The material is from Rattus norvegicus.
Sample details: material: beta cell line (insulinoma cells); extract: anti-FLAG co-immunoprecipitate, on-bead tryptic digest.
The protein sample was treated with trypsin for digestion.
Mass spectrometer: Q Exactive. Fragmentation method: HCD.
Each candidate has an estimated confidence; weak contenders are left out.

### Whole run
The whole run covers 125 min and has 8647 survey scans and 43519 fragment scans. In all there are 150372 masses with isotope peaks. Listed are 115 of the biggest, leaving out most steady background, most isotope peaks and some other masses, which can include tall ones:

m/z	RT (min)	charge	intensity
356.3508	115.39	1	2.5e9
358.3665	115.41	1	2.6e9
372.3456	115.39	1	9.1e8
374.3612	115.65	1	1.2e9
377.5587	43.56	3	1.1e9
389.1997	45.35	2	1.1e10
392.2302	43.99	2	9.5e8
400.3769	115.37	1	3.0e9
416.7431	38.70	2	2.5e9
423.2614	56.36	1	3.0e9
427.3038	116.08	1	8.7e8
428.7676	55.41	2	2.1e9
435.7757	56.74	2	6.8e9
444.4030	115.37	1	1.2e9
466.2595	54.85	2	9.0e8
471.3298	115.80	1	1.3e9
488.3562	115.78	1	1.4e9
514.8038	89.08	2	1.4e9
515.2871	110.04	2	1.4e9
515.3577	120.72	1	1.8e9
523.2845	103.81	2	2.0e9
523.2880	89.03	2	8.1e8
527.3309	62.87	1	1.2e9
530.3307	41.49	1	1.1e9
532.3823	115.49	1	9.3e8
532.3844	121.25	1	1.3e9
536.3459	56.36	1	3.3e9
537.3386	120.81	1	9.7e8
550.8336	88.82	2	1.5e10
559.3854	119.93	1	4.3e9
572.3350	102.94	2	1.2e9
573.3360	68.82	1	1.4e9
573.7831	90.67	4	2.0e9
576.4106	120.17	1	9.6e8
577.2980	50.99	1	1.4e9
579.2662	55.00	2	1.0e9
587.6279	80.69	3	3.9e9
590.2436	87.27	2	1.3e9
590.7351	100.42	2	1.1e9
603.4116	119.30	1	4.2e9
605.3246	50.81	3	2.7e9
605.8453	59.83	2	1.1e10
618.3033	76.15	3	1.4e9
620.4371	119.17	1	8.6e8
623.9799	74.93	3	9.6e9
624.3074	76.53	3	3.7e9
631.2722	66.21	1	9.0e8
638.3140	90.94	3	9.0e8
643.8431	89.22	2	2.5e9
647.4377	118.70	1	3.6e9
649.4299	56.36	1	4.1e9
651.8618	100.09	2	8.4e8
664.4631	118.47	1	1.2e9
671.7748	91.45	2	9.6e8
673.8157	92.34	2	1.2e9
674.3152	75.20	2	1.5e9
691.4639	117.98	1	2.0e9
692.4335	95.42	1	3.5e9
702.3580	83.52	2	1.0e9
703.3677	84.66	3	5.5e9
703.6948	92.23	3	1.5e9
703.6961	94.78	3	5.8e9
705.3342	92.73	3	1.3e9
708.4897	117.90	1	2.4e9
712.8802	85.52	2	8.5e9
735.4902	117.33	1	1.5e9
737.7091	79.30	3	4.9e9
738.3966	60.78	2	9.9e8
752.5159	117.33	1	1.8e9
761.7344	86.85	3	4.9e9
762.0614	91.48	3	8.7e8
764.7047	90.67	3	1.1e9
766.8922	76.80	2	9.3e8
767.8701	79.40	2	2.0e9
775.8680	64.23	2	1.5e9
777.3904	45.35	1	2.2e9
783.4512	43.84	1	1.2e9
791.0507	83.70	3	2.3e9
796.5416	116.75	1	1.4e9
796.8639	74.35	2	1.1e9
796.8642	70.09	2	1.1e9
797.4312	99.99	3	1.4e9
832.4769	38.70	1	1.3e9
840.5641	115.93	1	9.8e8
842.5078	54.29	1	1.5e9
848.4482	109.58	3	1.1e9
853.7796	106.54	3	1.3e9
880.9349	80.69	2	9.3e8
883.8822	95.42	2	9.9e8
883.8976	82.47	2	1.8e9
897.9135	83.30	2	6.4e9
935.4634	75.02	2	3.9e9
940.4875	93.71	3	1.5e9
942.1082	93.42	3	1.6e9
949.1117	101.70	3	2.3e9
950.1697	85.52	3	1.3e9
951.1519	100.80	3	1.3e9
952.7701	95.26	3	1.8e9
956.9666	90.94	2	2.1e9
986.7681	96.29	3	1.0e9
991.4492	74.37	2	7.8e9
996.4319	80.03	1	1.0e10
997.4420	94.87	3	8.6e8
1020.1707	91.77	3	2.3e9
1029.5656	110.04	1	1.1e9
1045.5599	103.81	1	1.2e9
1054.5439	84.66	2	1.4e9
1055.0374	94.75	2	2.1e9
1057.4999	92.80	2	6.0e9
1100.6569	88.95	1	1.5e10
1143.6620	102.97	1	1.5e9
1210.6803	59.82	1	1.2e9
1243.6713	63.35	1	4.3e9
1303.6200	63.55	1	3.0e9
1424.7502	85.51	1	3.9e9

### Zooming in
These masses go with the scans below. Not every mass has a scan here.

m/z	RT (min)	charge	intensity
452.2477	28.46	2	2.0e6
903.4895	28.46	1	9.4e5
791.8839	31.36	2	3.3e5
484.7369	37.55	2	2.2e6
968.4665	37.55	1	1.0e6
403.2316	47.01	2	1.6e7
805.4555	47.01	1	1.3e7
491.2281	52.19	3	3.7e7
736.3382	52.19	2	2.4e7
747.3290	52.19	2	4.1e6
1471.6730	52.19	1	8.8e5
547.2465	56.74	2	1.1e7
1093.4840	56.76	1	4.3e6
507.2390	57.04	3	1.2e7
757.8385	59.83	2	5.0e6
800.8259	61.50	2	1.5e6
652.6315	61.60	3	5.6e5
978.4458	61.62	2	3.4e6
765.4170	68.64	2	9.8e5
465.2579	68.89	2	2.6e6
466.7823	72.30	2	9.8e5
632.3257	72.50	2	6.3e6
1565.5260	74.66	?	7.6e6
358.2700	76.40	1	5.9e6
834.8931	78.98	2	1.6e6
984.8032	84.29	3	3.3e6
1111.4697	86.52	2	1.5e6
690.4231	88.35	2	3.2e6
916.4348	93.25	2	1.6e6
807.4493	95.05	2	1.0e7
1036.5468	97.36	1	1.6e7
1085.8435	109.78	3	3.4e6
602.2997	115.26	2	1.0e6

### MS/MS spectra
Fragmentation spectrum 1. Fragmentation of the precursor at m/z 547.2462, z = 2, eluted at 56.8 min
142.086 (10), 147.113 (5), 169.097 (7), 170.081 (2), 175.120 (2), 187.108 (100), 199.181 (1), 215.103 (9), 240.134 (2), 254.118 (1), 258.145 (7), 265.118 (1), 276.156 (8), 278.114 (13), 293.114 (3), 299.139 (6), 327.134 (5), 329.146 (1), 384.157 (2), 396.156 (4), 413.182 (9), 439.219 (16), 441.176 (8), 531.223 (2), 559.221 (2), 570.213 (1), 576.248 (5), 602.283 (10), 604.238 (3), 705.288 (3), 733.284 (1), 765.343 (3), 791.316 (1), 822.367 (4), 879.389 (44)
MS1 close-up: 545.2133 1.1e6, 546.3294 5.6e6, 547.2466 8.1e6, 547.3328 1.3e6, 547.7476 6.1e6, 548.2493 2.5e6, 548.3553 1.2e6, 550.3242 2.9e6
What each peak is:
* 147.11 = y1+ +K
* 276.16 = y2+ +E
* 439.22 = y3+ +Y
* 602.28 = y4+ +Y
* 765.34 = y5+ +Y
* 822.37 = y6+ +G
* 879.39 = y7+ +G
* 215.10 = b2+ +DV
* 329.15 = b4+ +GG
* 258.15 = y2-H2O+
* 187.11 = a2+
* 265.12 = internal YE-CO
* 278.11 = internal GGY
* 293.11 = internal YE
* 299.14 = internal YY-CO
* 327.13 = internal YY
* 384.16 = internal GYY
* 441.18 = internal GGYY
Match: DVGGYYYEK (confidence 0.99)

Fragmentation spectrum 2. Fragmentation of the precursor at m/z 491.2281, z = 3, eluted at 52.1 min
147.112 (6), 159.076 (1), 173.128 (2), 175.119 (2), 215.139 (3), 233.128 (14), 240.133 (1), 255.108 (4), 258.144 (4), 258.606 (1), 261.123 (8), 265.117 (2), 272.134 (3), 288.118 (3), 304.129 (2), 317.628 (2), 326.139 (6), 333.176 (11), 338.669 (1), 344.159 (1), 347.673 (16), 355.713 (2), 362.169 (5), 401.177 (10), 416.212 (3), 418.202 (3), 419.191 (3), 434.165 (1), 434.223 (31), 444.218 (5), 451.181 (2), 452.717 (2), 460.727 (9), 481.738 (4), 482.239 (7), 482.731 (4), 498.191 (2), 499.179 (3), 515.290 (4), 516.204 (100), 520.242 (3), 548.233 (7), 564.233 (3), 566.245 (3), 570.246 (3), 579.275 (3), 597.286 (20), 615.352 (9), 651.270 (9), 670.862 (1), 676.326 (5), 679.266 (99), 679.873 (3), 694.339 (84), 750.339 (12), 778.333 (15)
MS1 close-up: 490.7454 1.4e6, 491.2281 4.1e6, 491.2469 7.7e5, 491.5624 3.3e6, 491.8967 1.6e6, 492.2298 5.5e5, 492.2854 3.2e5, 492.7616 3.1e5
What each peak is:
* 147.11 = y1+ +K
* 333.18 = y3+ +GE
* 434.22 = y4+ +T
* 597.29 = y5+ +Y
* 694.34 = y6+ +P
* 347.67 = y6++
* 272.13 = b2+ +DR
* 401.18 = b3+ +E
* 516.20 = b4+ +D
* 258.61 = b4++
* 679.27 = b5+ +Y
* 778.33 = b6+ +V
* 258.14 = y2-H2O+
* 416.21 = y4-H2O+
* 579.28 = y5-H2O+
* 676.33 = y6-H2O+
* 338.67 = y6-H2O++
* 255.11 = b2-NH3+
* 498.19 = b4-H2O+
* 499.18 = b4-NH3+
* 651.27 = a5+
* 750.34 = a6+
* 159.08 = internal TG
* 233.13 = internal PY-CO
* 261.12 = internal PY
* 265.12 = internal YT
* 288.12 = internal TGE
* 344.16 = internal PYT-H2O
* 362.17 = internal PYT
* 419.19 = internal PYTG
* 451.18 = internal YTGE
* 548.23 = internal PYTGE
Match: DREDYVPYTGEK (confidence 0.99)

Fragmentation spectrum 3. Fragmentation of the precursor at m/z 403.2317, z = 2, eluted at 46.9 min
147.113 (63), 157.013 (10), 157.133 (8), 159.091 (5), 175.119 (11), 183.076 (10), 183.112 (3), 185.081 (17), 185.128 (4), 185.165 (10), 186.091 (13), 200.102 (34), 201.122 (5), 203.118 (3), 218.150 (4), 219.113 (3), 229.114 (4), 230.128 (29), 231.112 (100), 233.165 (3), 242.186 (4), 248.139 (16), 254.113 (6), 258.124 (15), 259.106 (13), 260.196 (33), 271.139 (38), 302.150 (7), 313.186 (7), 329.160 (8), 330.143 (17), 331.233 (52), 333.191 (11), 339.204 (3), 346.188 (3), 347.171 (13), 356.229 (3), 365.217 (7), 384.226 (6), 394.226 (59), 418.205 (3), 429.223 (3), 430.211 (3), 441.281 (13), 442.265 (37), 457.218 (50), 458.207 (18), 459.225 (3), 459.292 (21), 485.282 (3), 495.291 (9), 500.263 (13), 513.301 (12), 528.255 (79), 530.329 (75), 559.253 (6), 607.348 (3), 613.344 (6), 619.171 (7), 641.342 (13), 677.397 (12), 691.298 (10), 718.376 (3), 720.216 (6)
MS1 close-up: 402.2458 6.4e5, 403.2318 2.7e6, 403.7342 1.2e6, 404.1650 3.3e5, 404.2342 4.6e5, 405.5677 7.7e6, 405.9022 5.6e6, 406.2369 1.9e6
What each peak is:
* 147.11 = y1+ +K
* 260.20 = y2+ +L
* 331.23 = y3+ +A
* 459.29 = y4+ +Q
* 530.33 = y5+ +A
* 677.40 = y6+ +F
* 339.20 = y6++
* 347.17 = b3+ +QFA
* 242.19 = y2-H2O+
* 441.28 = y4-H2O+
* 442.27 = y4-NH3+
* 513.30 = y5-NH3+
* 258.12 = b2-H2O+
* 259.11 = b2-NH3+
* 329.16 = b3-H2O+
* 330.14 = b3-NH3+
* 457.22 = b4-H2O+
* 458.21 = b4-NH3+
* 528.26 = b5-H2O+
* 641.34 = b6-H2O+
* 248.14 = a2+
* 394.23 = parent-H2O++
* 157.13 = internal AL-CO
* 185.13 = internal AL
* 200.10 = internal AQ
* 219.11 = internal FA
* 271.14 = internal AQA
* 313.19 = internal QAL
* 384.23 = internal AQAL
* 418.21 = internal FAQA
Match: QFAQALK (confidence 0.99)

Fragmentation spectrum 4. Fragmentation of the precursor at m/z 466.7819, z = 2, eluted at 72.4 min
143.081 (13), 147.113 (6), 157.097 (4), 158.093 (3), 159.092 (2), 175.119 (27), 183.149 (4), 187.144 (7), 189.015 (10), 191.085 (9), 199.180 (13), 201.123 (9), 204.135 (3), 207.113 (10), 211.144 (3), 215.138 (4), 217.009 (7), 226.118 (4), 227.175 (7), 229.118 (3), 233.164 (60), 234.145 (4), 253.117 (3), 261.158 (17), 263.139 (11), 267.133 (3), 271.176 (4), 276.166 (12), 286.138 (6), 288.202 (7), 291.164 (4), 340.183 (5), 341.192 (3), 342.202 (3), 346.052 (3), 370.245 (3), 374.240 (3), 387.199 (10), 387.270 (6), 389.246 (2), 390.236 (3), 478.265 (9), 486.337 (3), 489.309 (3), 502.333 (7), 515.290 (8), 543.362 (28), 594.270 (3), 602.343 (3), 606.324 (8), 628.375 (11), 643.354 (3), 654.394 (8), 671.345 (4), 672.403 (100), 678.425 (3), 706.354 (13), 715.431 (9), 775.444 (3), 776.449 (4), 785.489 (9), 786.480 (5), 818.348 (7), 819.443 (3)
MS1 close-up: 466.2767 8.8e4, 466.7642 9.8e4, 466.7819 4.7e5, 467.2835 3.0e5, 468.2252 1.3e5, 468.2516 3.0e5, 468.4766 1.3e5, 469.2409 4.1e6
What each peak is:
* 175.12 = y1+ +R
* 288.20 = y2+ +L
* 387.27 = y3+ +V
* 486.34 = y4+ +V
* 543.36 = y5+ +G
* 672.40 = y6+ +E
* 785.49 = y7+ +I
* 261.16 = b2+ +FI
* 158.09 = y1-NH3+
* 271.18 = y2-NH3+
* 370.25 = y3-NH3+
* 654.39 = y6-H2O+
* 233.16 = a2+
* 157.10 = internal GV
* 286.14 = internal EGV
Match: FIEGVVLR (confidence 0.99)

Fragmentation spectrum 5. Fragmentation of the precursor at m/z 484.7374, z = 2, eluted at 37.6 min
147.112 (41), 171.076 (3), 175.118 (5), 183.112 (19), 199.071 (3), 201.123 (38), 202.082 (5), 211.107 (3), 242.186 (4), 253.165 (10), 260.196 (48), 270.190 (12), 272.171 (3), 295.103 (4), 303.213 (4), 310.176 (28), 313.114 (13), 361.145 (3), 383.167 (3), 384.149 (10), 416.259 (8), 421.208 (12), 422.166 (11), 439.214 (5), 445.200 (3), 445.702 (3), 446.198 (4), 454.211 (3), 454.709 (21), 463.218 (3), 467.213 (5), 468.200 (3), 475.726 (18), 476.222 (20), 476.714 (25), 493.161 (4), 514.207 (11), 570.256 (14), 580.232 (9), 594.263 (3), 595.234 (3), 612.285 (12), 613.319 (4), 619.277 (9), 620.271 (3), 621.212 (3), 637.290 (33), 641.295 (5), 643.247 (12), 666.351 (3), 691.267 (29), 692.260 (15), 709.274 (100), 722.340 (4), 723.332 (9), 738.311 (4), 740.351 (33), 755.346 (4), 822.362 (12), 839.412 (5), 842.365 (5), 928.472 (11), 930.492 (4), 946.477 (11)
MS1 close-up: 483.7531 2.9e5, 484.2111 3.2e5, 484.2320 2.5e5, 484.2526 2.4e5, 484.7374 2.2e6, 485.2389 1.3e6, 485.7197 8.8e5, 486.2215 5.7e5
What each peak is:
* 147.11 = y1+ +K
* 260.20 = y2+ +L
* 740.35 = y6+
* 839.41 = y7+ +V
* 709.27 = b6+
* 822.36 = b7+ +L
* 242.19 = y2-H2O+
* 722.34 = y6-H2O+
* 723.33 = y6-NH3+
* 211.11 = b2-H2O+
* 691.27 = b6-H2O+
* 201.12 = a2+
* 475.73 = parent-H2O++
* 476.22 = parent-NH3++
Match: EVQTNDLK with a sodium ion in place of a proton (+21.982 Da); the site is not settled (confidence 0.90)

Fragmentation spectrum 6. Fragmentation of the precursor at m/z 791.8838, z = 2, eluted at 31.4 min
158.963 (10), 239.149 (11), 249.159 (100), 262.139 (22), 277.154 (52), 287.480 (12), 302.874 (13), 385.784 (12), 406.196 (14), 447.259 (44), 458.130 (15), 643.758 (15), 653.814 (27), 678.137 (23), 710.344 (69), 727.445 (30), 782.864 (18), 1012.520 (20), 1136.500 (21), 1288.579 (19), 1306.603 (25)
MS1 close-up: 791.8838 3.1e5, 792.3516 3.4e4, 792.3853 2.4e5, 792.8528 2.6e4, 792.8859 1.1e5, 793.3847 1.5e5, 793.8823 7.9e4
What each peak is:
* 262.14 = y2+ +DK
* 447.26 = y4+ +GK
* 1306.60 = y11+
* 653.81 = y11++
* 710.34 = y12++ +L
* 277.15 = b2+ +YL
* 406.20 = b3+ +E
* 1136.50 = b9+
* 1288.58 = y11-H2O+
* 249.16 = a2+
* 782.86 = parent-H2O++
Match: YLEEQKTEN(deam)GKDK (confidence 0.75)

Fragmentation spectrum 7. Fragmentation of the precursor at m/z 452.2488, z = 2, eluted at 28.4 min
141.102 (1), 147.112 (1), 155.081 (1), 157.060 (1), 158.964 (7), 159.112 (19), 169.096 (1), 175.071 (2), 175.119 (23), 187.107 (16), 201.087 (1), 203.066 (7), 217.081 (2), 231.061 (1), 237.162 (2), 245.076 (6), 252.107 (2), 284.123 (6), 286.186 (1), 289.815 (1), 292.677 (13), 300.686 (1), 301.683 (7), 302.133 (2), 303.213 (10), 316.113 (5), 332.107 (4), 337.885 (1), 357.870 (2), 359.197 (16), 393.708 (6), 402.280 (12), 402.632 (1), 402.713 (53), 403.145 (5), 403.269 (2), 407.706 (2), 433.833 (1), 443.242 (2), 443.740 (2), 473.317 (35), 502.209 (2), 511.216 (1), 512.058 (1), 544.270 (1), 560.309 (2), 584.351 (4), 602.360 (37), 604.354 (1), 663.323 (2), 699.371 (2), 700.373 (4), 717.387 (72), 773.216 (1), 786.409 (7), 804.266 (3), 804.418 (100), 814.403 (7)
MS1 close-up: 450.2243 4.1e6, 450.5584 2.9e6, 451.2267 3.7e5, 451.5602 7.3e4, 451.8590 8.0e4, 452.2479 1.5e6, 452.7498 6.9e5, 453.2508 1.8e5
What each peak is:
* 175.12 = y1+ +R
* 303.21 = y2+ +K
* 402.28 = y3+ +V
* 473.32 = y4+ +A
* 237.16 = y4++
* 602.36 = y5+ +E
* 301.68 = y5++
* 717.39 = y6+ +D
* 359.20 = y6++
* 804.42 = y7+ +S
* 402.71 = y7++
* 187.11 = b2+ +VS
* 302.13 = b3+ +D
* 502.21 = b5+ +EA
* 286.19 = y2-NH3+
* 584.35 = y5-H2O+
* 292.68 = y5-H2O++
* 699.37 = y6-H2O+
* 786.41 = y7-H2O+
* 393.71 = y7-H2O++
* 169.10 = b2-H2O+
* 284.12 = b3-H2O+
* 159.11 = a2+
* 443.24 = parent-H2O++
* 175.07 = internal SD-CO
* 201.09 = internal EA
* 203.07 = internal SD
* 217.08 = internal DE-CO
* 245.08 = internal DE
* 316.11 = internal DEA
* 332.11 = internal SDE
* 403.15 = internal SDEA
* 443.74 = parent-H2O++ isotope
Match: VSDEAVKR (confidence 0.99)

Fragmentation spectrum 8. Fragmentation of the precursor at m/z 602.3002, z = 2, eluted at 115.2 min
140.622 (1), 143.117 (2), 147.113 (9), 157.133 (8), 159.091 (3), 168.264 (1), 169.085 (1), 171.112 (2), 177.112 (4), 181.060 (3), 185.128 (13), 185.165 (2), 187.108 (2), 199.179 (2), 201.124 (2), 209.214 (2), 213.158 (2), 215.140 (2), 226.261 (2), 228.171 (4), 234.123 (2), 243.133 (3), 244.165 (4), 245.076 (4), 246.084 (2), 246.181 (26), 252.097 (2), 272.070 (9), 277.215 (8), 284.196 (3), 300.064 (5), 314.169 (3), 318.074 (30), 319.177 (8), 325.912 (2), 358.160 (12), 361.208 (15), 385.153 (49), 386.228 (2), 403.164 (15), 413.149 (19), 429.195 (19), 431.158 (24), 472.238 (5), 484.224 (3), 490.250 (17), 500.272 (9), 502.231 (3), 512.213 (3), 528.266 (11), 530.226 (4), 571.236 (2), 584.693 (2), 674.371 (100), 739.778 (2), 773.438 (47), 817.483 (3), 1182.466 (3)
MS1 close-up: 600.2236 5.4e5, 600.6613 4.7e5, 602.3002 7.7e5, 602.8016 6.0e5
What each peak is: no ion series assigned
Match: unidentified

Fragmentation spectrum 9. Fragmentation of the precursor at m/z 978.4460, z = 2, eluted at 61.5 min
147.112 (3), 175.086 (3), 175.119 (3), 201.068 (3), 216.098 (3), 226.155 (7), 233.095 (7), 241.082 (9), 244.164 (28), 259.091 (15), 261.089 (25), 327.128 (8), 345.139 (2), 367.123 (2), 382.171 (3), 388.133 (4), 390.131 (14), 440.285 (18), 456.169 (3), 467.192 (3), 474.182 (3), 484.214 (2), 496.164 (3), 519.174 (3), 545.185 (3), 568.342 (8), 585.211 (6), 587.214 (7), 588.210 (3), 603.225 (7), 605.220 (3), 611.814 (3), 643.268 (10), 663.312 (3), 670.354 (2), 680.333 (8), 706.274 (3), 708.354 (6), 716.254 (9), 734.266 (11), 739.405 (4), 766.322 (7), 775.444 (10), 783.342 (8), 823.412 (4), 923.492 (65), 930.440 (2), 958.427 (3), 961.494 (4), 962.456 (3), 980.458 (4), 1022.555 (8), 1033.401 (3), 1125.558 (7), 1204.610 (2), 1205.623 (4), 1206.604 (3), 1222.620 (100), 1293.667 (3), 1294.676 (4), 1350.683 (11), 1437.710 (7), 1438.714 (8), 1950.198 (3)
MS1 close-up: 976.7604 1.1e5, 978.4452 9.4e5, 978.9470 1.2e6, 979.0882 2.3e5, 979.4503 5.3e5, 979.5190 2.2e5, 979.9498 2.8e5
What each peak is:
* 147.11 = y1+ +K
* 244.16 = y2+ +P
* 440.29 = y4+ +PV
* 568.34 = y6+ +GA
* 739.41 = y8+ +GN
* 923.49 = y10+ +PS
* 1022.56 = y11+ +V
* 1125.56 = y12+ +C
* 1222.62 = y13+ +P
* 611.81 = y13++
* 1293.67 = y14+ +A
* 1350.68 = y15+ +G
* 1437.71 = y16+ +S
* 261.09 = b2+ +ME
* 390.13 = b3+ +E
* 519.17 = b4+ +E
* 734.27 = b7+ +SGA
* 1033.40 = b10+ +PCV
* 226.16 = y2-H2O+
* 1204.61 = y13-H2O+
* 716.25 = b7-H2O+
* 233.10 = a2+
* 201.07 = internal PC
* 216.10 = internal SGA
* 241.08 = internal EE-H2O
* 259.09 = internal EE
* 345.14 = internal ESGA
* 388.13 = internal EEE
* 484.21 = internal PSGNGA
* 1294.68 = y14+ isotope
* 1438.71 = y16+ isotope
Match: MEEESGAPCVPSGNGAPVPK (confidence 0.99)

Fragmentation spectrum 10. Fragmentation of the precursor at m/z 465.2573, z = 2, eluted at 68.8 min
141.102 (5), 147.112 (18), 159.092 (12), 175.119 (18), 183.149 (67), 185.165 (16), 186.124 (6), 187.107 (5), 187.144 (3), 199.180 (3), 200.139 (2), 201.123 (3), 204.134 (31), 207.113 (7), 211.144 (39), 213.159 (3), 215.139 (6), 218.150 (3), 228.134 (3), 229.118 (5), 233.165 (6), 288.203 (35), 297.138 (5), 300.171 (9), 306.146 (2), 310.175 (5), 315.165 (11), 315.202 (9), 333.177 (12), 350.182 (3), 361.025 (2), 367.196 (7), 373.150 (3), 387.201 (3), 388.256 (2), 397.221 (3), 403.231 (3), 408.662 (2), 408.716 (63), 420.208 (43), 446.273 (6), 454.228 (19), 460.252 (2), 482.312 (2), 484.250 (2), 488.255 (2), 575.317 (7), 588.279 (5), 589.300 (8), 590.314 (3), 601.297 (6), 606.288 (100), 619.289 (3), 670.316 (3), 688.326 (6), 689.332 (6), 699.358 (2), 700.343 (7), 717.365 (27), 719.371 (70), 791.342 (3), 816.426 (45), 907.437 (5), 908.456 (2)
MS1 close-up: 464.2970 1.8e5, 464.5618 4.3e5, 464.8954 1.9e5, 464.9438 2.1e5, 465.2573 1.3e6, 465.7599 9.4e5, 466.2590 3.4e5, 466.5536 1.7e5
What each peak is:
* 147.11 = y1+ +K
* 204.13 = y2+ +G
* 333.18 = y3+ +E
* 420.21 = y4+ +S
* 606.29 = y5+ +W
* 719.37 = y6+ +L
* 816.43 = y7+ +P
* 408.72 = y7++
* 211.14 = b2+ +LP
* 186.12 = y2-H2O+
* 187.11 = y2-NH3+
* 315.17 = y3-H2O+
* 588.28 = y5-H2O+
* 183.15 = a2+
* 300.17 = internal LW
* 387.20 = internal LWS
* 397.22 = internal PLW
* 670.32 = internal PLWSEG
* 159.09 = immonium W
Match: LPLWSEGK (confidence 0.99)

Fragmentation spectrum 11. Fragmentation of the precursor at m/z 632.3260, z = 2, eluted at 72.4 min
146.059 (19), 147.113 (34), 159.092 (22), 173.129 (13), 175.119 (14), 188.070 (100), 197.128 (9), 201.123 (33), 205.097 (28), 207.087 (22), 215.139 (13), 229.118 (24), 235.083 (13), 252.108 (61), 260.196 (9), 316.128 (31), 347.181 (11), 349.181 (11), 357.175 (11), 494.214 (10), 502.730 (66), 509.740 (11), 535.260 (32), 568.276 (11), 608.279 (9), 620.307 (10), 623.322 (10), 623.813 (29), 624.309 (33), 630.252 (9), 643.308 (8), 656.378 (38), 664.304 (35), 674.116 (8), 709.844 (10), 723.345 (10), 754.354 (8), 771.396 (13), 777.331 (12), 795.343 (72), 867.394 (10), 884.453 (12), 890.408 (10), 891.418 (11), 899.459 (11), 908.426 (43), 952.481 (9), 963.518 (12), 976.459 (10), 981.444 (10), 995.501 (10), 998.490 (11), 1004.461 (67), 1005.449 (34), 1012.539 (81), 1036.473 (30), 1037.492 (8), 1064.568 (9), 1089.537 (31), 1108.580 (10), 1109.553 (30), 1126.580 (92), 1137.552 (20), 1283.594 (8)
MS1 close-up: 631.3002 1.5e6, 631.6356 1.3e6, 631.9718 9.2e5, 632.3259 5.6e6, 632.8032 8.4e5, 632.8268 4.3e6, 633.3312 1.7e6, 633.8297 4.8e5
What each peak is:
* 147.11 = y1+ +K
* 260.20 = y2+ +I
* 771.40 = y6+
* 899.46 = y7+ +Q
* 1012.54 = y8+ +L
* 1126.58 = y9+ +N
* 252.11 = b2+ +HN
* 630.25 = b5+ +LQD(na)
* 777.33 = b6+ +F
* 890.41 = b7+ +I
* 1004.46 = b8+ +N
* 502.73 = b8++
* 995.50 = y8-NH3+
* 1108.58 = y9-H2O+
* 1109.55 = y9-NH3+
* 235.08 = b2-NH3+
* 347.18 = b3-H2O+
* 494.21 = b8-NH3++
* 976.46 = a8+
* 623.32 = parent-H2O++
* 623.81 = parent-NH3++
* 624.31 = parent-NH3++ isotope
* 891.42 = b7+ isotope
Match: HNLQDFINIK + a sodium ion in place of a proton (+21.982 Da) (site open) (confidence 0.90)

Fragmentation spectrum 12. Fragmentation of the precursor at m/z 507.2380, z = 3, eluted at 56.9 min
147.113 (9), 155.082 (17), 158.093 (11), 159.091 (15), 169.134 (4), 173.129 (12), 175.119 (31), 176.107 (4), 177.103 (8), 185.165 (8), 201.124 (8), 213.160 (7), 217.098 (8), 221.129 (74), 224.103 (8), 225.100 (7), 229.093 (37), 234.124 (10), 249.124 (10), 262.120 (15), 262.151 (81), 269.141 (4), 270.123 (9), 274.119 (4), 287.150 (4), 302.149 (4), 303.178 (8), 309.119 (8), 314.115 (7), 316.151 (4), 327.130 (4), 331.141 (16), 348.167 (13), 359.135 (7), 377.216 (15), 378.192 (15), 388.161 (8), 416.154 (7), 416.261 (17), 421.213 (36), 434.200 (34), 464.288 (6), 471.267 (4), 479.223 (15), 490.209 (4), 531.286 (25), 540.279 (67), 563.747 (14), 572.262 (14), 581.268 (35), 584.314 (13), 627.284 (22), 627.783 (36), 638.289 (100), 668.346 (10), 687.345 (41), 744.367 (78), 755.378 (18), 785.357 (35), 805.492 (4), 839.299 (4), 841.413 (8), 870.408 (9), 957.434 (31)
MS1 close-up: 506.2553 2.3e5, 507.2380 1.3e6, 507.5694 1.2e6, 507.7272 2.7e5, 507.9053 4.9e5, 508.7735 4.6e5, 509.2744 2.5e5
What each peak is:
* 175.12 = y1+ +R
* 303.18 = y2+ +Q
* 416.26 = y3+ +I
* 531.29 = y4+ +D
* 668.35 = y5+ +H
* 755.38 = y6+ +S
* 378.19 = y6++
* 870.41 = y7+ +D
* 957.43 = y8+ +S
* 479.22 = y8++
* 572.26 = y9++ +W
* 249.12 = b2+ +TF
* 158.09 = y1-NH3+
* 563.75 = y9-NH3++
* 627.28 = y10-H2O++
* 627.78 = y10-NH3++
* 221.13 = a2+
* 159.09 = immonium W
Match: TFQWSDSHDIQR (confidence 0.99)

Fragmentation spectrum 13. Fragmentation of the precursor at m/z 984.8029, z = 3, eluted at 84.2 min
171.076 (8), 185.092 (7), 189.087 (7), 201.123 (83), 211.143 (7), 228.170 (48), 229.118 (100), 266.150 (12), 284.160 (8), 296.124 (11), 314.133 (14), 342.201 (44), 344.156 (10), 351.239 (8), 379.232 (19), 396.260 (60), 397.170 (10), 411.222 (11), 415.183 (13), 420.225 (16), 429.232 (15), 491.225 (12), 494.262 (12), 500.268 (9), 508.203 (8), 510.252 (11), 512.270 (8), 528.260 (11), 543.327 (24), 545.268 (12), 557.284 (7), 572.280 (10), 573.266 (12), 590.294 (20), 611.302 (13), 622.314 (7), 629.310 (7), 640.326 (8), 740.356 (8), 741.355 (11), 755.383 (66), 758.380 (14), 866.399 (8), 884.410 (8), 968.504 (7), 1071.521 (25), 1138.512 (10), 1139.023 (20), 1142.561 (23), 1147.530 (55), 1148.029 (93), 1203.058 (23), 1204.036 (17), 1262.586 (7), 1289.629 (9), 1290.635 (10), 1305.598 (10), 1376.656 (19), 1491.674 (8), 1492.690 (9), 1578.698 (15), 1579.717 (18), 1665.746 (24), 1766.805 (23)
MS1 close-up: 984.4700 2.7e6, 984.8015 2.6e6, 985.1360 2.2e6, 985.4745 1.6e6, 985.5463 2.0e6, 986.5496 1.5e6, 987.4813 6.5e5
What each peak is:
* 420.23 = y3+ +SWK
* 557.28 = y4+ +H
* 1071.52 = y9+
* 1142.56 = y10+ +A
* 1289.63 = y11+ +F
* 1376.66 = y12+ +S
* 1491.67 = y13+ +D
* 1578.70 = y14+ +S
* 1665.75 = y15+ +S
* 1766.81 = y16+ +T
* 1147.53 = y21++
* 1305.60 = y24++ +STQ
* 229.12 = b2+ +DL
* 342.20 = b3+ +L
* 429.23 = b4+ +S
* 755.38 = b7+ +TQP
* 866.40 = y7-NH3+
* 1138.51 = y21-H2O++
* 1139.02 = y21-NH3++
* 1203.06 = y22-NH3++
* 411.22 = b4-H2O+
* 512.27 = b5-H2O+
* 640.33 = b6-H2O+
* 201.12 = a2+
* 171.08 = internal ST-H2O
* 185.09 = internal PS
* 189.09 = internal ST
* 296.12 = internal PSE-H2O
* 314.13 = internal PSE
* 415.18 = internal PSET
* 629.31 = internal PSETLT
* 1148.03 = y21++ isotope
* 1290.64 = y11+ isotope
* 1492.69 = y13+ isotope
Match: DLLSTQPSETLTSSDSFASTQPTHSWK via the M+1 peak (confidence 0.99)

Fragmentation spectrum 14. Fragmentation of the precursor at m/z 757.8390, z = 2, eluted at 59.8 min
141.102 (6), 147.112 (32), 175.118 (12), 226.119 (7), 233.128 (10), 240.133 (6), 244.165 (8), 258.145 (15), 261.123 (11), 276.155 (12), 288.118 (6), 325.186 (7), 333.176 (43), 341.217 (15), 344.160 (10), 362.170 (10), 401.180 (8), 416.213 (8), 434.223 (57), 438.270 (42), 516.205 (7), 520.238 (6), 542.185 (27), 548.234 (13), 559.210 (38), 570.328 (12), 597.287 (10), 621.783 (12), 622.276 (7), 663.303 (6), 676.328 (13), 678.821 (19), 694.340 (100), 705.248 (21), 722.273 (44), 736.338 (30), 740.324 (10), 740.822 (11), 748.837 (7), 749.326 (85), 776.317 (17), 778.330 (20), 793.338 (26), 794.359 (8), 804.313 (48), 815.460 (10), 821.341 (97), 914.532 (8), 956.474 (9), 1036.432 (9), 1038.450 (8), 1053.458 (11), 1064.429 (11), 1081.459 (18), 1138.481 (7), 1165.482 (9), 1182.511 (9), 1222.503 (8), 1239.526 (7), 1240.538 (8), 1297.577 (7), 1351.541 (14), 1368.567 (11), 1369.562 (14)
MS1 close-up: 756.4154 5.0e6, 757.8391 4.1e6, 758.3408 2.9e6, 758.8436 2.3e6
Relative to scan 2, this peptide measures about 43.00 Da heavier. Recurring here: that scan's y1+, y3+, y4+, y5+ and y6+. Moved by the same mass: scan 2's b4+ to 559.21, b5+ to 722.27, b6+ to 821.34.
What each peak is:
* 147.11 = y1+ +K
* 276.16 = y2+ +E
* 333.18 = y3+ +G
* 434.22 = y4+ +T
* 597.29 = y5+ +Y
* 694.34 = y6+ +P
* 956.47 = y8+ +YV
* 678.82 = y11++ +RED
* 559.21 = b4+
* 722.27 = b5+ +Y
* 821.34 = b6+ +V
* 1081.46 = b8+ +PY
* 1182.51 = b9+ +T
* 1239.53 = b10+ +G
* 1368.57 = b11+ +E
* 258.15 = y2-H2O+
* 416.21 = y4-H2O+
* 676.33 = y6-H2O+
* 542.19 = b4-NH3+
* 705.25 = b5-NH3+
* 804.31 = b6-NH3+
* 1064.43 = b8-NH3+
* 1165.48 = b9-NH3+
* 1222.50 = b10-NH3+
* 1351.54 = b11-NH3+
* 1053.46 = a8+
* 748.84 = parent-H2O++
* 749.33 = parent-NH3++
* 233.13 = internal PY-CO
* 261.12 = internal PY
* 288.12 = internal TGE
* 344.16 = internal PYT-H2O
* 362.17 = internal PYT
* 401.18 = internal RED
* 548.23 = internal PYTGE
* 1240.54 = b10+ isotope
* 1369.56 = b11+ isotope
Match: (carb)-DREDYVPYTGEK (confidence 0.90)

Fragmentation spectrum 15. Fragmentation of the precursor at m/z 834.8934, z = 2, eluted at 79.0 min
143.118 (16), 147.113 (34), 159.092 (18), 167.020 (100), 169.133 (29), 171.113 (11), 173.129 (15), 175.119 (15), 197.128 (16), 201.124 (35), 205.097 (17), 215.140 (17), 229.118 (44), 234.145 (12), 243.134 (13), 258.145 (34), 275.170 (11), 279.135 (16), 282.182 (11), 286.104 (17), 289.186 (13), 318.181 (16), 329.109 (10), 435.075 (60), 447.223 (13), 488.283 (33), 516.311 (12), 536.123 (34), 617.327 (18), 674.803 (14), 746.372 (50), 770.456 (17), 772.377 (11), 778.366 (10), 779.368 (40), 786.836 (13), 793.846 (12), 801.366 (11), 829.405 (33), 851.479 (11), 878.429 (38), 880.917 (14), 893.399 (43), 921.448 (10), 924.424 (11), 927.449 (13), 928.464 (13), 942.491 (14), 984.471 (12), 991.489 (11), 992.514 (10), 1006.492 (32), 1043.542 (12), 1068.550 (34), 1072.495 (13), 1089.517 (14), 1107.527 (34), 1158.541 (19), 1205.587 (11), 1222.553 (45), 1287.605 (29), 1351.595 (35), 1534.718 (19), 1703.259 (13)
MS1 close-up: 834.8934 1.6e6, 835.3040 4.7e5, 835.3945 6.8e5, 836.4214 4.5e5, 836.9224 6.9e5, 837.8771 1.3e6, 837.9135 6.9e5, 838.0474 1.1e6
What each peak is:
* 147.11 = y1+ +K
* 275.17 = y2+ +Q
* 488.28 = y4+ +NV
* 617.33 = y5+ +E
* 746.37 = y6+ +E
* 893.40 = y7+ +M(ox)
* 1006.49 = y8+ +L
* 1107.53 = y9+ +T
* 1222.55 = y10+ +D
* 1351.60 = y11+ +E
* 205.10 = b2+ +FG
* 318.18 = b3+ +I
* 447.22 = b4+ +E
* 258.15 = y2-NH3+
* 829.41 = y7-CH4SO+
* 942.49 = y8-CH4SO+
* 1043.54 = y9-CH4SO+
* 1089.52 = y9-H2O+
* 1287.61 = y11-CH4SO+
Match: FGIEDTLM(ox)EENVQK (confidence 0.99)

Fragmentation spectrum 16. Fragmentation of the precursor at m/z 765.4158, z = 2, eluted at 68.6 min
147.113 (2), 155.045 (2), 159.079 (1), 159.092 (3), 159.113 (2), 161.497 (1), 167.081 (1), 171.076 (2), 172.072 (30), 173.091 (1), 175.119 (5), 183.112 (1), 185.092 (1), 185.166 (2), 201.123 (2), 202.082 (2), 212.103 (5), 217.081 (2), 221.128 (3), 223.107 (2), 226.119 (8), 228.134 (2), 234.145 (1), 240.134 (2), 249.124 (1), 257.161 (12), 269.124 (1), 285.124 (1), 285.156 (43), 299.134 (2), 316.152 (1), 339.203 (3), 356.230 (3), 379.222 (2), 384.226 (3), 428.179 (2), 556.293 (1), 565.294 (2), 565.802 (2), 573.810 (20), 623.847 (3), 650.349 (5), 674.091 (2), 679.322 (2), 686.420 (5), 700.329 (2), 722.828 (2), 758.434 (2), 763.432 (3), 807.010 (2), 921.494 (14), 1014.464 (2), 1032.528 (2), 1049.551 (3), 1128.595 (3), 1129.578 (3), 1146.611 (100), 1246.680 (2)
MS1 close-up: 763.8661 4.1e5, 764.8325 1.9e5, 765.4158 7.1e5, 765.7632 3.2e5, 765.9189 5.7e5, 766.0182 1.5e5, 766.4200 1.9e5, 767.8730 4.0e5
What each peak is:
* 175.12 = y1+ +R
* 650.35 = y6+
* 763.43 = y7+ +L
* 921.49 = y9+ +GT
* 1049.55 = y10+ +Q
* 1146.61 = y11+ +P
* 573.81 = y11++
* 172.07 = b2+ +GN
* 285.16 = b3+ +L
* 384.23 = b4+ +V
* 1032.53 = y10-NH3+
* 1128.60 = y11-H2O+
* 1129.58 = y11-NH3+
* 565.29 = y11-NH3++
* 155.05 = b2-NH3+
* 257.16 = a3+
* 356.23 = a4+
* 183.11 = internal SL-H2O
* 201.12 = internal SL
* 226.12 = internal PQ
* 228.13 = internal NL
Match: GNLVPQGTLTSSSLR (confidence 0.99)

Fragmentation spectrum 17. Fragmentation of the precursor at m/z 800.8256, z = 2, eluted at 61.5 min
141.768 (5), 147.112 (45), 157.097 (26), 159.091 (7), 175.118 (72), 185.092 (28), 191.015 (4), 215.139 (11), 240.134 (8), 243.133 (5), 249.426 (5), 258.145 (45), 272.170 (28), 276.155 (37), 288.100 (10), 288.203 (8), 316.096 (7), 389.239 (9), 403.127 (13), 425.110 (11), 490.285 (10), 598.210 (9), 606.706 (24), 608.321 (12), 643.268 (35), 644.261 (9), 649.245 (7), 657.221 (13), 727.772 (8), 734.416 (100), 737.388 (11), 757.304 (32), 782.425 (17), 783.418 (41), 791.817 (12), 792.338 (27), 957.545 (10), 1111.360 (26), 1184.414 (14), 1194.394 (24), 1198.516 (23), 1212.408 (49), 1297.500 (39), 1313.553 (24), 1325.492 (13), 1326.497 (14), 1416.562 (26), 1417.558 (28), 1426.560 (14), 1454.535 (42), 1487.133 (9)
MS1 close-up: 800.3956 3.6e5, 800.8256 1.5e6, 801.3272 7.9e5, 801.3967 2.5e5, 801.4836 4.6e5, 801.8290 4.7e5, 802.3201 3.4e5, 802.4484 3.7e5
What each peak is:
* 147.11 = y1+ +K
* 276.16 = y2+ +E
* 389.24 = y3+ +I
* 490.29 = y4+ +T
* 1198.52 = y10+
* 1313.55 = y11+ +D
* 1416.56 = y12+ +C
* 757.30 = y13++ +P
* 185.09 = b2+ +SP
* 288.10 = b3+ +C
* 403.13 = b4+ +D
* 1111.36 = b10+
* 1212.41 = b11+ +T
* 1325.49 = b12+ +I
* 1454.54 = b13+ +E
* 258.15 = y2-H2O+
* 1194.39 = b11-H2O+
* 157.10 = a2+
* 1184.41 = a11+
* 1297.50 = a12+
* 791.82 = parent-H2O++
* 215.14 = internal TI
* 243.13 = internal IE
* 316.10 = internal PCD
* 1326.50 = b12+ isotope
* 1417.56 = y12+ isotope
Match: SPCDSGYSYETIEK with a sodium ion in place of a proton (+21.982 Da) (unlocalised) (confidence 0.90)

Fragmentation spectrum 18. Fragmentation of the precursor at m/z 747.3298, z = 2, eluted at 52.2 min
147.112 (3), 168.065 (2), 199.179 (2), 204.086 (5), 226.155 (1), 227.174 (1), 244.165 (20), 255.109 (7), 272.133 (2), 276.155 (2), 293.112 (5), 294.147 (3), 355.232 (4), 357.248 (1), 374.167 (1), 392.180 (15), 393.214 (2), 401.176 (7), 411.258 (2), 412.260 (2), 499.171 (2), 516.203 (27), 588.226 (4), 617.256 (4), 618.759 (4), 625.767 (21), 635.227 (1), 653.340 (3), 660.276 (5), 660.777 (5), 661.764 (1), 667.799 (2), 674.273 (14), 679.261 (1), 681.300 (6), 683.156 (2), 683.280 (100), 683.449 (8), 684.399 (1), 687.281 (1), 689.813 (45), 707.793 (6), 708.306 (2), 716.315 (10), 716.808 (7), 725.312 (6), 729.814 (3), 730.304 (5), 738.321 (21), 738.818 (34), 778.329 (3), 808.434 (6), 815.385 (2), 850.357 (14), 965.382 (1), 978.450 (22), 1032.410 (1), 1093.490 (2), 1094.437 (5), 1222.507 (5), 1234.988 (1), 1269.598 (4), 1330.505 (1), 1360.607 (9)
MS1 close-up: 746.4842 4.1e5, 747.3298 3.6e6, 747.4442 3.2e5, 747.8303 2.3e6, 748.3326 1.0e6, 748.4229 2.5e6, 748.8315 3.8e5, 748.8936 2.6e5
Against scan 2, this peptide measures about 21.98 Da heavier. Shared peaks include scan 2's b2+, b3+, b4+, b5+, b6+ and y1+. Shifted by that mass: that scan's y6+ to 716.32.
What each peak is:
* 147.11 = y1+ +K
* 716.32 = y6+
* 815.39 = y7+ +V
* 978.45 = y8+ +Y
* 1093.49 = y9+ +D
* 1222.51 = y10+ +E
* 689.81 = y11++ +R
* 272.13 = b2+ +DR
* 401.18 = b3+ +E
* 516.20 = b4+ +D
* 679.26 = b5+ +Y
* 778.33 = b6+ +V
* 674.27 = b11++
* 1360.61 = y11-H2O+
* 681.30 = y11-NH3++
* 255.11 = b2-NH3+
* 499.17 = b4-NH3+
* 1330.51 = b11-NH3+
* 738.32 = parent-H2O++
* 738.82 = parent-NH3++
Match: DREDYVPYTGEK and a sodium ion in place of a proton (+21.982 Da), position not fixed by the fragments (confidence 0.90)

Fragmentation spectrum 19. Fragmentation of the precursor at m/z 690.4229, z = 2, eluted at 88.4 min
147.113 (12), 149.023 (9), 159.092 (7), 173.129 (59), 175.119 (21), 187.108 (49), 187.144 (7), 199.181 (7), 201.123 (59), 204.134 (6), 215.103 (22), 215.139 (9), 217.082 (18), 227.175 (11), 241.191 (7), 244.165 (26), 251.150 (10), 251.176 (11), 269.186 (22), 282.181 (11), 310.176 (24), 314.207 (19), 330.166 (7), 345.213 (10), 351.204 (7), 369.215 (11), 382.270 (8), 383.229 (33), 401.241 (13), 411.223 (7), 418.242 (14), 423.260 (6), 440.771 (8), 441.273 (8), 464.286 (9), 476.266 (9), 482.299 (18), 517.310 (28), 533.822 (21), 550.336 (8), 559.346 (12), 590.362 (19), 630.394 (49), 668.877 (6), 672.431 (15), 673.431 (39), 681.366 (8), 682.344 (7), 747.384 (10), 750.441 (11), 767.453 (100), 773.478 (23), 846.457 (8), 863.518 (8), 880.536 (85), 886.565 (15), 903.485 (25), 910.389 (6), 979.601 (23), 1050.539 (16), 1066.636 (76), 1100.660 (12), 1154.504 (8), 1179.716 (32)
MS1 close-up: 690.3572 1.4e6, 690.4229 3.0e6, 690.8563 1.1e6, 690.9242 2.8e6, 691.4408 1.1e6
What each peak is:
* 175.12 = y1+ +R
* 418.24 = y4+ +TAA
* 517.31 = y5+ +V
* 630.39 = y6+ +L
* 767.45 = y7+ +H
* 880.54 = y8+ +I
* 440.77 = y8++
* 979.60 = y9+ +V
* 1066.64 = y10+ +S
* 533.82 = y10++
* 1179.72 = y11+ +I
* 590.36 = y11++
* 201.12 = b2+ +SI
* 314.21 = b3+ +I
* 401.24 = b4+ +S
* 863.52 = y8-NH3+
* 383.23 = b4-H2O+
* 482.30 = b5-H2O+
* 423.26 = b8-H2O++
* 173.13 = a2+
* 187.11 = internal SV
* 199.18 = internal II-CO
* 227.18 = internal II
* 251.15 = internal IH
* 441.27 = y8++ isotope
Match: SIISVIHLVTAAR (confidence 0.99)

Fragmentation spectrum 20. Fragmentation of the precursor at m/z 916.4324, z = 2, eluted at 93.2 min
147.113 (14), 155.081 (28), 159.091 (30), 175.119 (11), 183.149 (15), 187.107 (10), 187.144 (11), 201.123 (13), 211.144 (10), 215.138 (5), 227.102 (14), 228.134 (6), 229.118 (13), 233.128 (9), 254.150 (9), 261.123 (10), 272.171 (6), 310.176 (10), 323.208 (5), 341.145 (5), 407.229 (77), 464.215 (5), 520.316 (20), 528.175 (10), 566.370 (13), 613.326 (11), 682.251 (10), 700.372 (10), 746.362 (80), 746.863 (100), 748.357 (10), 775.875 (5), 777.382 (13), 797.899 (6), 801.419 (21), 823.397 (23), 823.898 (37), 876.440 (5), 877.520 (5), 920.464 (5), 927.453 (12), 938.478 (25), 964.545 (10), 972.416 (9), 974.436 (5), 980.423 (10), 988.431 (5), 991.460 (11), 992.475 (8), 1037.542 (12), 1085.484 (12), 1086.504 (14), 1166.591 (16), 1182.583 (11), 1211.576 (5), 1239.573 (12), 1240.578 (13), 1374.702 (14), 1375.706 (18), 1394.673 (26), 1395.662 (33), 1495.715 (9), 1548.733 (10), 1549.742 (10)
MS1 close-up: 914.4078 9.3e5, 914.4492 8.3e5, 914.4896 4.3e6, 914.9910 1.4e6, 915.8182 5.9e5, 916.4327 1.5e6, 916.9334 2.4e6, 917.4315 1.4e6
What each peak is:
* 147.11 = y1+ +K
* 310.18 = y2+ +Y
* 407.23 = y3+ +P
* 520.32 = y4+ +L
* 877.52 = y7+ +PLF
* 964.55 = y8+ +S
* 1182.58 = y10+ +CD
* 1394.67 = y12+ +PD
* 746.36 = y13++ +P
* 1548.73 = y14+ +G
* 823.40 = y15++ +P
* 341.15 = b4+
* 464.22 = internal PGPPD
* 528.18 = internal PPDCD
* 746.86 = y13++ isotope
* 823.90 = y15++ isotope
* 1549.74 = y14+ isotope
Match: GEPGPPDCDSPLFLPYK (confidence 0.99)

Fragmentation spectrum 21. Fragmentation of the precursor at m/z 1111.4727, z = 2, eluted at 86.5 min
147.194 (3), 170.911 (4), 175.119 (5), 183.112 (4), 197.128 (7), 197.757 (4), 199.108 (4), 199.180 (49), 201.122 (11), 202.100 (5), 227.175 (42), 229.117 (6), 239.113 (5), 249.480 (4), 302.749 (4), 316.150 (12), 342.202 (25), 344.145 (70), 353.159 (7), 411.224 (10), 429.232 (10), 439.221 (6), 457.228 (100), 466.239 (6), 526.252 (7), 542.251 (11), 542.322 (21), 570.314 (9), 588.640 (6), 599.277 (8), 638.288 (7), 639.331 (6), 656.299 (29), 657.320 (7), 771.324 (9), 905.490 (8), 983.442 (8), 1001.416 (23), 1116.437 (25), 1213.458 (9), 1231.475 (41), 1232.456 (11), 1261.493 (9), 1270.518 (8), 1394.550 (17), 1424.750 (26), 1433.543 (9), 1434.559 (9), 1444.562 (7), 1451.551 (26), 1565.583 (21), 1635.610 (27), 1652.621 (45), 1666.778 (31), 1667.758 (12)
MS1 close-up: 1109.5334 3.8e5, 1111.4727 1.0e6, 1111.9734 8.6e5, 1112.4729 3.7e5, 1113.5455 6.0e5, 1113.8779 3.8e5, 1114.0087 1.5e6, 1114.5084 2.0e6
What each peak is:
* 542.25 = y5+
* 599.28 = y6+ +G
* 656.30 = y7+ +G
* 771.32 = y8+ +D
* 1001.42 = y10+ +TE
* 1116.44 = y11+ +D
* 1231.48 = y12+ +D
* 1451.55 = y14+ +GY
* 1565.58 = y15+ +N
* 1652.62 = y16+ +S
* 227.18 = b2+ +LL
* 342.20 = b3+ +D
* 457.23 = b4+ +D
* 570.31 = b5+ +I
* 638.29 = y7-H2O+
* 1213.46 = y12-H2O+
* 1433.54 = y14-H2O+
* 1635.61 = y16-NH3+
* 439.22 = b4-H2O+
* 639.33 = b6-H2O+
* 199.18 = a2+
* 429.23 = a4+
* 183.11 = internal IS-H2O
* 201.12 = internal IS
* 229.12 = internal LD
* 239.11 = internal HT
* 316.15 = internal DIS
* 344.15 = internal LDD
* 1434.56 = y14-H2O+ isotope
Match: LLDDISNGYDDTEDGGHTLGD (confidence 0.99)

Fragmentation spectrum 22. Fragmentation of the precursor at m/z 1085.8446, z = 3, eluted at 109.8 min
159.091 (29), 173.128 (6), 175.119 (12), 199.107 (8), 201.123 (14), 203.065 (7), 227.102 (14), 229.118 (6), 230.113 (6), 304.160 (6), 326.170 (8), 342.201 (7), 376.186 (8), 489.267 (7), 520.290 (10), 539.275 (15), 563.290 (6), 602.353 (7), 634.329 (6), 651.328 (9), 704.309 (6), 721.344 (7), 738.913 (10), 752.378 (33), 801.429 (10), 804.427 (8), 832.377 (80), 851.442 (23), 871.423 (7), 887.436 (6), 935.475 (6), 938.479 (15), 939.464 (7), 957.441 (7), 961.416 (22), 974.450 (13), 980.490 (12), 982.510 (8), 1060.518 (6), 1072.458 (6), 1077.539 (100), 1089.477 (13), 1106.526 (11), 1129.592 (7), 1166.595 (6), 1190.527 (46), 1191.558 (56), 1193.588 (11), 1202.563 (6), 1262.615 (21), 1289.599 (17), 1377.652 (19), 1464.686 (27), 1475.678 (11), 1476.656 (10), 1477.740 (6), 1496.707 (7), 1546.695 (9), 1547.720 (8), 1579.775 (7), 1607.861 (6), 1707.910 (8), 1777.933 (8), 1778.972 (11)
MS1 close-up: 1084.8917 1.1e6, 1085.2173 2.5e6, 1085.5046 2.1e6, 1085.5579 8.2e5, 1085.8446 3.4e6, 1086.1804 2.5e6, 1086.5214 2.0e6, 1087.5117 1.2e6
What each peak is:
* 175.12 = y1+ +R
* 520.29 = y4+ +TML
* 651.33 = y5+ +M
* 326.17 = y5++
* 752.38 = y6+ +T
* 851.44 = y7+ +V
* 980.49 = y8+ +E
* 1077.54 = y9+ +P
* 539.28 = y9++
* 1262.62 = y11+ +AN
* 1377.65 = y12+ +D
* 1464.69 = y13+ +S
* 203.07 = b2+ +SD
* 974.45 = b9+
* 1060.52 = y9-NH3+
* 957.44 = b9-NH3+
* 342.20 = internal LDL
* 159.09 = immonium W
Match: SDSWSLANLSSTAELDLSDANPEVTMTMLR via the M+1 peak (confidence 0.90)

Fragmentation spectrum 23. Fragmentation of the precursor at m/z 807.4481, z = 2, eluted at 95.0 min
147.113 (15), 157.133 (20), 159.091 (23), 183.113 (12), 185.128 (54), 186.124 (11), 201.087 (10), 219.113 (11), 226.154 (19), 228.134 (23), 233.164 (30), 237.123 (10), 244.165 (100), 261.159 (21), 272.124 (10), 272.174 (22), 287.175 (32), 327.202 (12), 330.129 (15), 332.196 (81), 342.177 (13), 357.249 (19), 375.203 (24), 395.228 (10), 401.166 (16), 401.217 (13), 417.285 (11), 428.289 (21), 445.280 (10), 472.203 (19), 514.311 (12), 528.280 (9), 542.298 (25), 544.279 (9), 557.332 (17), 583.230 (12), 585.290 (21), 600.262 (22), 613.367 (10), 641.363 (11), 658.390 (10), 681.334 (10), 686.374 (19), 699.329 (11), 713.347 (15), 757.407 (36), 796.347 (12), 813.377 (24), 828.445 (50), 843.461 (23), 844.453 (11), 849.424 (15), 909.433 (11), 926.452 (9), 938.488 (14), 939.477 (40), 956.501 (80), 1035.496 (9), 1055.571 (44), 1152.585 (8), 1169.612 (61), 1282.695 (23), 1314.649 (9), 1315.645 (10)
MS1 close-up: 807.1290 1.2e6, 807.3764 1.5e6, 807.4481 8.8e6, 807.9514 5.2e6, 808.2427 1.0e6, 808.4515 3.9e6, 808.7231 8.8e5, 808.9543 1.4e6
What each peak is:
* 147.11 = y1+ +K
* 244.17 = y2+ +P
* 357.25 = y3+ +L
* 428.29 = y4+ +A
* 557.33 = y5+ +E
* 686.37 = y6+ +E
* 757.41 = y7+ +A
* 828.45 = y8+ +A
* 956.50 = y9+ +Q
* 1055.57 = y10+ +V
* 1169.61 = y11+ +N
* 1282.70 = y12+ +L
* 185.13 = b2+ +LA
* 332.20 = b3+ +F
* 445.28 = b4+ +L
* 658.39 = b6+ +NV
* 226.15 = y2-H2O+
* 938.49 = y9-H2O+
* 939.48 = y9-NH3+
* 1152.59 = y11-NH3+
* 542.30 = b5-NH3+
* 641.36 = b6-NH3+
* 157.13 = a2+
* 417.29 = a4+
* 201.09 = internal AE
* 219.11 = internal AF
* 228.13 = internal LN
* 233.16 = internal FL-CO
* 261.16 = internal FL
* 272.12 = internal AAE
* 327.20 = internal LNV
* 330.13 = internal AEE
* 342.18 = internal NVQ
* 375.20 = internal FLN
* 401.17 = internal AAEE
Match: LAFLNVQAAEEALPK (confidence 0.99)

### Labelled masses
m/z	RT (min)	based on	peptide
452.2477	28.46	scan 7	VSDEAVKR
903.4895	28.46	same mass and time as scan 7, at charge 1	VSDEAVKR
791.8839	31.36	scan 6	YLEEQKTEN(deam)GKDK (uncertain)
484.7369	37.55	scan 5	EVQTNDLK + a sodium ion in place of a proton (+21.982 Da) (site open)
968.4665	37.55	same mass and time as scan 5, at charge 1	EVQTNDLK, carrying a sodium ion in place of a proton (+21.982 Da) at an undetermined site
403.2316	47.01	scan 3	QFAQALK
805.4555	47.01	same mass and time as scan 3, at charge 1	QFAQALK
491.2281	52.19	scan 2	DREDYVPYTGEK
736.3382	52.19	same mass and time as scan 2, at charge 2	DREDYVPYTGEK
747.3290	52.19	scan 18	DREDYVPYTGEK with a sodium ion in place of a proton (+21.982 Da) (unlocalised)
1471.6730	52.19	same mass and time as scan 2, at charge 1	DREDYVPYTGEK
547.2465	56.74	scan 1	DVGGYYYEK
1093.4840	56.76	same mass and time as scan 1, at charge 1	DVGGYYYEK
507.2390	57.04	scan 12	TFQWSDSHDIQR
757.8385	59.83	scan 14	(carb)-DREDYVPYTGEK
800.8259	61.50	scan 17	SPCDSGYSYETIEK, carrying a sodium ion in place of a proton (+21.982 Da) at an undetermined site
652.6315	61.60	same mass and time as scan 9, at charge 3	MEEESGAPCVPSGNGAPVPK
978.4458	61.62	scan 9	MEEESGAPCVPSGNGAPVPK
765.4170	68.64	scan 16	GNLVPQGTLTSSSLR
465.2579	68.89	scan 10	LPLWSEGK
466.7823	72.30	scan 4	FIEGVVLR
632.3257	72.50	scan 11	HNLQDFINIK + a sodium ion in place of a proton (+21.982 Da) (site open)
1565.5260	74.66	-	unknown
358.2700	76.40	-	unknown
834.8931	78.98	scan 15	FGIEDTLM(ox)EENVQK
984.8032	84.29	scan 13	DLLSTQPSETLTSSDSFASTQPTHSWK via the M+1 peak
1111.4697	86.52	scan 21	LLDDISNGYDDTEDGGHTLGD
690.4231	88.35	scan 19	SIISVIHLVTAAR
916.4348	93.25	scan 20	GEPGPPDCDSPLFLPYK
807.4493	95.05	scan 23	LAFLNVQAAEEALPK
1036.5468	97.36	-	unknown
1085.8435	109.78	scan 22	SDSWSLANLSSTAELDLSDANPEVTMTMLR via the M+1 peak
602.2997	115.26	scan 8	unknown